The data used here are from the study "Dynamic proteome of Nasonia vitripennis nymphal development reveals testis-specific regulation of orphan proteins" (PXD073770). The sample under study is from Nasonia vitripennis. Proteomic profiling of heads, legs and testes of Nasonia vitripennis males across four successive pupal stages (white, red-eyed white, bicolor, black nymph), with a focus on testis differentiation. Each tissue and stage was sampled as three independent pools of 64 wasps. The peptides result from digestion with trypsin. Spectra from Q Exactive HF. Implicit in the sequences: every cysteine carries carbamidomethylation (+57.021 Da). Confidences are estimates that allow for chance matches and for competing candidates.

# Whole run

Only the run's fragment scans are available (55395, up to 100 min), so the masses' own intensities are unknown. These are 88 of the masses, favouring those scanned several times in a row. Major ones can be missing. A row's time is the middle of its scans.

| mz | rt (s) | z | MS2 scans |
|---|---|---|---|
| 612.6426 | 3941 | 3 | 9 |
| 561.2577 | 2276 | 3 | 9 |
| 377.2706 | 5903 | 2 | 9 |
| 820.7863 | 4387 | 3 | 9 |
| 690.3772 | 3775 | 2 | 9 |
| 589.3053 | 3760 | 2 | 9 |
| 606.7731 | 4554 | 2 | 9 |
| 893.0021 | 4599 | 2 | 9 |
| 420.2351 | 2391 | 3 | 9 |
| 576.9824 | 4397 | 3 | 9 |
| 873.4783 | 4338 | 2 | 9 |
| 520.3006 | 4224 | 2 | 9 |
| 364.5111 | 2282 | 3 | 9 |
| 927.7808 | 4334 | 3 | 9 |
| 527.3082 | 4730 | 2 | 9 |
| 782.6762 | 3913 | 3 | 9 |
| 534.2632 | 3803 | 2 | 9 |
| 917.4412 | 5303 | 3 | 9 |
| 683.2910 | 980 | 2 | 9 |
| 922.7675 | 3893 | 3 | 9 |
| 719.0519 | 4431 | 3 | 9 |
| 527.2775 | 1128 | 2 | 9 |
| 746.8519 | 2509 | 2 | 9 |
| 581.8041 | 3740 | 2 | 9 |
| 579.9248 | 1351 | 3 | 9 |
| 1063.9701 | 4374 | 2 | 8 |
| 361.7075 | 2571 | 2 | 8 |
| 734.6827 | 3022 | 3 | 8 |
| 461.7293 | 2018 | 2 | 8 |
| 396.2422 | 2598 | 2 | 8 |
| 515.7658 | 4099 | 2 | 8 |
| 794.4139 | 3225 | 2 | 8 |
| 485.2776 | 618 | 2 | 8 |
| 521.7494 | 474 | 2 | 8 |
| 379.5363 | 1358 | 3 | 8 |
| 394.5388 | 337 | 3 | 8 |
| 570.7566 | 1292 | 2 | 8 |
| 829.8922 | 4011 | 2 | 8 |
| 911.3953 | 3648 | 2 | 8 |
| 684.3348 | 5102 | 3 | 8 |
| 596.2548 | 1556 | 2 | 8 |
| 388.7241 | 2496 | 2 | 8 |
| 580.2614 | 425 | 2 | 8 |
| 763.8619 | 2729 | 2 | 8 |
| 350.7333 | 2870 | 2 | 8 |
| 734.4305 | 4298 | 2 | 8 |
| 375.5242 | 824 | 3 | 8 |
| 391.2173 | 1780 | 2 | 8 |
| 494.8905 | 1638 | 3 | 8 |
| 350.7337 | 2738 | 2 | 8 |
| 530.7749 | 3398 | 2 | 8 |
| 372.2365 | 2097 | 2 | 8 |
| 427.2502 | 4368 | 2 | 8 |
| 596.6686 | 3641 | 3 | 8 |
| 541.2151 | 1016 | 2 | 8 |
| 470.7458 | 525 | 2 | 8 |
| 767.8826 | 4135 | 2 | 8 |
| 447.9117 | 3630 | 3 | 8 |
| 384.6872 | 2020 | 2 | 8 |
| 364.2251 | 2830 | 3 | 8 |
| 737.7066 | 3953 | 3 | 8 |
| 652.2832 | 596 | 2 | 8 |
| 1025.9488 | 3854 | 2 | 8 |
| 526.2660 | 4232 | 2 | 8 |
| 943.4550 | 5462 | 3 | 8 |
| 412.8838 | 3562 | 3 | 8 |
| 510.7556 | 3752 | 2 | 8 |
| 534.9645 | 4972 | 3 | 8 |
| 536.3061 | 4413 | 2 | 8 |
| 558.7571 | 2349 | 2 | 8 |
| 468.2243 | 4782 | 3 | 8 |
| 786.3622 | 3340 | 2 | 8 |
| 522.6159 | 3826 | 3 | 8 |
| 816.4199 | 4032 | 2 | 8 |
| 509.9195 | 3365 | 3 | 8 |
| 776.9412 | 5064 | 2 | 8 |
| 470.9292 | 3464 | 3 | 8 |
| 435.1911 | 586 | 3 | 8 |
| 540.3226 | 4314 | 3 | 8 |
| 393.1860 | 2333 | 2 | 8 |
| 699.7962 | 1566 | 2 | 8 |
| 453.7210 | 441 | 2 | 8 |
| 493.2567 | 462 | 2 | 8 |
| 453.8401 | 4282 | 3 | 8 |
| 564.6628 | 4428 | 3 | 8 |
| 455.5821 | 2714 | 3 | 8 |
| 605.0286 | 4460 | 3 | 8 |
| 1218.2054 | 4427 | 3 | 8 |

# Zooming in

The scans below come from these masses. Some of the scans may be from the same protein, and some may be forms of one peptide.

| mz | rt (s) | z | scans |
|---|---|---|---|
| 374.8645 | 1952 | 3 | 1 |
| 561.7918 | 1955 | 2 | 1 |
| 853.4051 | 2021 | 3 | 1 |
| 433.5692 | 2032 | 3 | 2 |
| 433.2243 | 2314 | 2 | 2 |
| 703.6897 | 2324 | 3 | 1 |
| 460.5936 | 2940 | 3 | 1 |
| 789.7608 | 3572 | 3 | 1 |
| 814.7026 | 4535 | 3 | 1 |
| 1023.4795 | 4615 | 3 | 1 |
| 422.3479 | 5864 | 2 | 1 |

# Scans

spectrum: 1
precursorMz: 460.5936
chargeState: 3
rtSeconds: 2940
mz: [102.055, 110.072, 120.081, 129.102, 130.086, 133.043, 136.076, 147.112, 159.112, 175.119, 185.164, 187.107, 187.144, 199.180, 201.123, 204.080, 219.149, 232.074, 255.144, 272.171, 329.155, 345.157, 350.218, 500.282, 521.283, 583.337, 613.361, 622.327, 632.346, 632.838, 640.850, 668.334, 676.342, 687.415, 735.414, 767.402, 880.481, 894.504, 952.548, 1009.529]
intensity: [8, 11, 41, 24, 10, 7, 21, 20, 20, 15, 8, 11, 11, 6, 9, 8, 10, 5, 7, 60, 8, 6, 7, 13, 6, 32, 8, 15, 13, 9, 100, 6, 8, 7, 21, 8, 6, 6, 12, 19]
Plausible peptides:
#1 VN[+0.9840]GRPLELVEPR: 99%
From: Small ribosomal subunit protein uS9 (100680414, A0A7M7GEU6)
Labelled peaks:
  175.119 y1
  272.171 y2
  500.282 y4
  613.361 y5
  952.548 y8
  583.337 y10++
  640.850 y11++
  767.402 b7
  880.481 b8
  255.144 y2-NH3
  187.107 a2
  329.155 N[+0.9840]GR internal
  102.055 imm(E)

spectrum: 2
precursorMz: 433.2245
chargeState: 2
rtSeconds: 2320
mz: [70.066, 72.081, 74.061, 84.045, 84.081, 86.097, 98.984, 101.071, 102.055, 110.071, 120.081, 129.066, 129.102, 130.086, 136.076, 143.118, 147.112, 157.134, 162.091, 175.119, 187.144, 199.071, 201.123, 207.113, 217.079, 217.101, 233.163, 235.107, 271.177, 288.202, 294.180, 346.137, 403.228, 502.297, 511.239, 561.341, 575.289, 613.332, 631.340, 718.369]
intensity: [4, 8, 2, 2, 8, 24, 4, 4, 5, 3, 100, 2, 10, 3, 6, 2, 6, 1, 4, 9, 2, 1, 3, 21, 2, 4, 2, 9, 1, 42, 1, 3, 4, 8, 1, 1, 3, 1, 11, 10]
Plausible peptides:
#1 FSEVDIR: 99%
From: Small ribosomal subunit protein uS9 (100680414, A0A7M7GEU6)
Labelled peaks:
  175.119 y1
  288.202 y2
  403.228 y3
  502.297 y4
  631.340 y5
  718.369 y6
  235.107 b2
  271.177 y2-NH3
  613.332 y5-H2O
  346.137 b3-H2O
  207.113 a2
  199.071 SE-H2O internal
  217.079 SE internal
  72.081 imm(V)
  84.045 imm(E-H2O)
  86.097 imm(L/I)
  102.055 imm(E)
  120.081 imm(F)

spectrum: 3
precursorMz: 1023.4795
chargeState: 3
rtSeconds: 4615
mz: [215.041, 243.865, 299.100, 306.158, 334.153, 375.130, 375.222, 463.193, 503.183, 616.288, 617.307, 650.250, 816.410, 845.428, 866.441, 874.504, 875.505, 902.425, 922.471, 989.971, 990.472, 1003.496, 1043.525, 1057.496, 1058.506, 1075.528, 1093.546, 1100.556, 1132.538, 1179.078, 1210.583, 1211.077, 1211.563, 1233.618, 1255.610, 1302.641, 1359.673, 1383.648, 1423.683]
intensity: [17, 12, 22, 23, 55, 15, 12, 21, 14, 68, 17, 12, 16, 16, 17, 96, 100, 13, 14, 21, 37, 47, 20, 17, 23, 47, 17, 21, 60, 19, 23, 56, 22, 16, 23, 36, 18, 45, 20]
Plausible peptides: not identified

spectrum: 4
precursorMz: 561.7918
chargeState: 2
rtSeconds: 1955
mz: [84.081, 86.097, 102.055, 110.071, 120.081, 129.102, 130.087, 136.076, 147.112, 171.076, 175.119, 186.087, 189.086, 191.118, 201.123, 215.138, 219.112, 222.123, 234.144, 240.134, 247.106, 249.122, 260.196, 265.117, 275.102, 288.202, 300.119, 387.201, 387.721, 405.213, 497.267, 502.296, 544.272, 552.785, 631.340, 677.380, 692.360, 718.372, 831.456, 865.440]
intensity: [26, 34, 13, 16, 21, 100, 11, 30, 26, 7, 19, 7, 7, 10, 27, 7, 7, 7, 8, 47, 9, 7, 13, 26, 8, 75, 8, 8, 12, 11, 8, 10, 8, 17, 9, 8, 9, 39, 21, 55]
Against scan 2, this peptide measures about 257.13 Da heavier. Shared peaks include scan 2's y1, y2, y4, y5 and y6.
Plausible peptides:
#1 EKFSEVDIR: 98%
From: Small ribosomal subunit protein uS9 (100680414, A0A7M7GEU6)
Labelled peaks:
  175.119 y1
  288.202 y2
  502.296 y4
  631.340 y5
  718.372 y6
  865.440 y7
  497.267 y8++
  405.213 b3
  240.134 b2-H2O
  387.201 b3-H2O
  102.055 a1
  552.785 precursor-H2O++
  84.081 imm(K-NH3)
  86.097 imm(L/I)
  120.081 imm(F)

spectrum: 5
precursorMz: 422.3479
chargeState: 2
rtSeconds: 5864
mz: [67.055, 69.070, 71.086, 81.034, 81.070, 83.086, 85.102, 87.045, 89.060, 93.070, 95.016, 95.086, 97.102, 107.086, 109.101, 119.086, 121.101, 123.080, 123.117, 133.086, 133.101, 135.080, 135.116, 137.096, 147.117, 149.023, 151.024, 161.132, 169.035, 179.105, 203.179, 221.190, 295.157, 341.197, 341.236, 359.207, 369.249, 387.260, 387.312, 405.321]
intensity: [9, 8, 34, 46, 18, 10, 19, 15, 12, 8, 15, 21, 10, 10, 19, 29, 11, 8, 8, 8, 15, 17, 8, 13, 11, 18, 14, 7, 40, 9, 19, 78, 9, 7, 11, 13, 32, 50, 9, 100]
Plausible peptides: no confident match

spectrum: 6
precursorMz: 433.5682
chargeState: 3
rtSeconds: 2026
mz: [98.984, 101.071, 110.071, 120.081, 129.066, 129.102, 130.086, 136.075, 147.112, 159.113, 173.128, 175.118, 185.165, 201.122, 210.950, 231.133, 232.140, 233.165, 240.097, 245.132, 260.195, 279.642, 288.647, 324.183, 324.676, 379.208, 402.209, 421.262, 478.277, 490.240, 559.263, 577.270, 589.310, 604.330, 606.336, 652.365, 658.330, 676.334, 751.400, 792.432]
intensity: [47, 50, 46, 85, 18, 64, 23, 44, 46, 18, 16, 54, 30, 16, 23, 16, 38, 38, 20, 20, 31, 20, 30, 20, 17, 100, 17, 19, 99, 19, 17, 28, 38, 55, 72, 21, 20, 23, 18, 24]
Plausible peptides:
#1 QQIHSVQVFGR: 90%
From: Small ribosomal subunit protein uS9 (100680414, A0A7M7GEU6)
Labelled peaks:
  175.118 y1
  232.140 y2
  379.208 y3
  478.277 y4
  606.336 y5
  792.432 y7
  589.310 y5-NH3
  240.097 b2-NH3
  490.240 b4-NH3
  245.132 b4-H2O++
  577.270 b5-NH3
  288.647 b5-H2O++
  676.334 b6-NH3
  402.209 b7-H2O++
  101.071 a1
  110.071 imm(H)
  120.081 imm(F)

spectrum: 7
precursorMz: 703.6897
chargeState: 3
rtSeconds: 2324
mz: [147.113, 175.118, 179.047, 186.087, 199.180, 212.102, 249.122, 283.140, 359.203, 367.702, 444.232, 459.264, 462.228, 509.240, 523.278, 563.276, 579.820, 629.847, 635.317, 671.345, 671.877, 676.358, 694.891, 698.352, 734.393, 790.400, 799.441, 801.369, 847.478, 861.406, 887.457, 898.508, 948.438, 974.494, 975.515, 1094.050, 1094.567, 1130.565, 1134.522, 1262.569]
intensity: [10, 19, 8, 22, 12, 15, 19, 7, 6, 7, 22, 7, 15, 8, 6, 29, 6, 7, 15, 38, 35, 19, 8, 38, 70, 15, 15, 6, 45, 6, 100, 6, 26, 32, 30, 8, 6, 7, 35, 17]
Plausible peptides:
#1 LAAHQNVIQCSPNLTSEAR: 99%
From: E3 UFM1-protein ligase 1 homolog (100123555, A0A7M7G7S8)
Labelled peaks:
  175.118 y1
  462.228 y4
  563.276 y5
  676.358 y6
  790.400 y7
  887.457 y8
  444.232 y8++
  974.494 y9
  1134.522 y10
  1262.569 y11
  635.317 b6
  734.393 b7
  367.702 b7++
  847.478 b8
  212.102 PN internal
Probable co-eluting peptide: TFIM[+15.9949]VKPDGVQR/2 at m/z 703.88, with b2 249.122, y4 459.264, b4 509.240, y6 671.345, y7 799.441, y8 898.508

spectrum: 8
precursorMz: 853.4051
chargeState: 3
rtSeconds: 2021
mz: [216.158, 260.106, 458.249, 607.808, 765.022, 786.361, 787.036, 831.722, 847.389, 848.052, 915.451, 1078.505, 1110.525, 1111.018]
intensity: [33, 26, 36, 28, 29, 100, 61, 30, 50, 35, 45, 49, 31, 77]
Plausible peptides:
#1 LSHNM[+15.9949]ENATVETPSDINEEVRR via the M+1 peak: 60%
#2 something else: 40%
From: Uncharacterized protein (A0A7M7H408), if the peptide is right
Labelled peaks:
  458.249 y7++
  607.808 y10++
  915.451 y16++
  1110.525 y19++
  786.361 y20+++
  847.389 precursor-NH3+++
  1111.018 y19++ isotope

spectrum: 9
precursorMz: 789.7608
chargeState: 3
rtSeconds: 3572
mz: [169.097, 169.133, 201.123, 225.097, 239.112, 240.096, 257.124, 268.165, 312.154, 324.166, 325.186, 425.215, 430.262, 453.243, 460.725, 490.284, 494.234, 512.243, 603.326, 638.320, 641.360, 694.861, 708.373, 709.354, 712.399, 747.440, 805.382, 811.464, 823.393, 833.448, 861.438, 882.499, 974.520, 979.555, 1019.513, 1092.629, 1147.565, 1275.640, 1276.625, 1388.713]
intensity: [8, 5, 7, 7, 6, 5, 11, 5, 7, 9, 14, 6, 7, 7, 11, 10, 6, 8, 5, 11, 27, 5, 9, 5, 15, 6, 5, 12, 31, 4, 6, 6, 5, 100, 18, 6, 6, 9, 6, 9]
Plausible peptides:
#1 SHVTSPVDPVQQLPAVAPNPVSK: 99%
From: Uncharacterized protein (A0A7M7H408)
Labelled peaks:
  430.262 y4
  641.360 y6
  712.399 y7
  811.464 y8
  882.499 y9
  979.555 y10
  490.284 y10++
  1092.629 y11
  225.097 b2
  324.166 b3
  425.215 b4
  512.243 b5
  708.373 b7
  823.393 b8
  460.725 b9++
  1019.513 b10
  1147.565 b11
  1275.640 b12
  638.320 b12++
  1388.713 b13
  694.861 b13++
  494.234 b5-H2O
  805.382 b8-H2O
  169.097 PA internal
  201.123 VT internal
  257.124 QQ internal
  268.165 PAV internal
  312.154 PVD internal
  325.186 PVQ internal
  453.243 PVQQ internal

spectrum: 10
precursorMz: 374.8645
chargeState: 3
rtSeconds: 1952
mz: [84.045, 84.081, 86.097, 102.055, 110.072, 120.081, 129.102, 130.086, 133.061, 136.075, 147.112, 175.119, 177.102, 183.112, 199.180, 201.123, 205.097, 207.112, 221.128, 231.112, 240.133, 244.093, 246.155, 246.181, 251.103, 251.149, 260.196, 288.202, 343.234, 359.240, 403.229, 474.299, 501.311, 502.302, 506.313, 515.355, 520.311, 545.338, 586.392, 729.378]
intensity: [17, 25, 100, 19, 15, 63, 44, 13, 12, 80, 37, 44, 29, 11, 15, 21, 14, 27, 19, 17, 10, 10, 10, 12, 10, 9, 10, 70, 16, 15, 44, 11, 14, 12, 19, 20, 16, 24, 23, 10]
The same neutral mass as scan 4, in a different charge state and at about the same time. Shared peaks include that scan's y1, y2 and y4.
Plausible peptides:
#1 EKFSEVDIR: 99%
From: Small ribosomal subunit protein uS9 (100680414, A0A7M7GEU6)
Labelled peaks:
  175.119 y1
  288.202 y2
  403.229 y3
  502.302 y4
  240.133 b2-H2O
  102.055 a1
  84.045 imm(E-H2O)
  84.081 imm(K-NH3)
  86.097 imm(L/I)
  120.081 imm(F)

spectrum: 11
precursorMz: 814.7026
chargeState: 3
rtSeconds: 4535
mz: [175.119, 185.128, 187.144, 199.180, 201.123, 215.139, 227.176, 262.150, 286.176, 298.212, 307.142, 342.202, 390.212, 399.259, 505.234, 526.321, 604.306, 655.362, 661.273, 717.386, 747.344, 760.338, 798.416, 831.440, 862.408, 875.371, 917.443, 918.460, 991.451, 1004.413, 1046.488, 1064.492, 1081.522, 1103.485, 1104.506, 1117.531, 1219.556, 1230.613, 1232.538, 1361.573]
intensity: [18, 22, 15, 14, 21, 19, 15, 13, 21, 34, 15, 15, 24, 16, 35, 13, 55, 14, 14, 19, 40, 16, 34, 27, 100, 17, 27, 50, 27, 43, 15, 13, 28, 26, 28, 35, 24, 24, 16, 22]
Plausible peptides:
#1 THYQMVDEVEEYSNLVDQSR: 99%
From: Uncharacterized protein (A0A7M7H408)
Labelled peaks:
  175.119 y1
  262.150 y2
  390.212 y3
  505.234 y4
  604.306 y5
  717.386 y6
  831.440 y7
  918.460 y8
  1081.522 y9
  661.273 b5
  760.338 b6
  875.371 b7
  1004.413 b8
  1103.485 b9
  1232.538 b10
  1361.573 b11
  1064.492 y9-NH3
Probable co-eluting peptide: AILLDLEPGTM[+15.9949]DAVR/2 at m/z 815.43, with b2 185.128, b3 298.212, b5 526.321, y8 862.408, y9 991.451, y11 1219.556

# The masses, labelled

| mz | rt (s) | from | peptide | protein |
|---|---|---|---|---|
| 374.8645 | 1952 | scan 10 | EKFSEVDIR | Small ribosomal subunit protein uS9 (A0A7M7GEU6) |
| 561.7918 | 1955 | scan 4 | EKFSEVDIR | Small ribosomal subunit protein uS9 (A0A7M7GEU6) |
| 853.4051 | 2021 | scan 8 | LSHNM[+15.9949]ENATVETPSDINEEVRR via the M+1 peak (uncertain) | Uncharacterized protein (A0A7M7H408), if the peptide is right |
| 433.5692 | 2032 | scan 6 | QQIHSVQVFGR | Small ribosomal subunit protein uS9 (A0A7M7GEU6) |
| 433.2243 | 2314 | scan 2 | FSEVDIR | Small ribosomal subunit protein uS9 (A0A7M7GEU6) |
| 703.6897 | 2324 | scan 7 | LAAHQNVIQCSPNLTSEAR | E3 UFM1-protein ligase 1 homolog (A0A7M7G7S8) |
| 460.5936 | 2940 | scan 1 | VN[+0.9840]GRPLELVEPR | Small ribosomal subunit protein uS9 (A0A7M7GEU6) |
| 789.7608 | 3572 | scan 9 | SHVTSPVDPVQQLPAVAPNPVSK | Uncharacterized protein (A0A7M7H408) |
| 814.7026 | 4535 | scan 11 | THYQMVDEVEEYSNLVDQSR | Uncharacterized protein (A0A7M7H408) |
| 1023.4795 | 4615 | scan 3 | unknown | - |
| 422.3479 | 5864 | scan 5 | unknown | - |

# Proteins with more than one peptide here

- Scans 1, 2, 4, 6 and 10: 4 peptides of Small ribosomal subunit protein uS9 (100680414, A0A7M7GEU6). These scans cover residues 7-17, 36-47 and 63-71 of its 148 residues.
- Scans 9 and 11: 2 peptides of Uncharacterized protein (A0A7M7H408). These scans cover residues 34-53 and 165-187 of its 232 residues. Scan 8 may belong here too.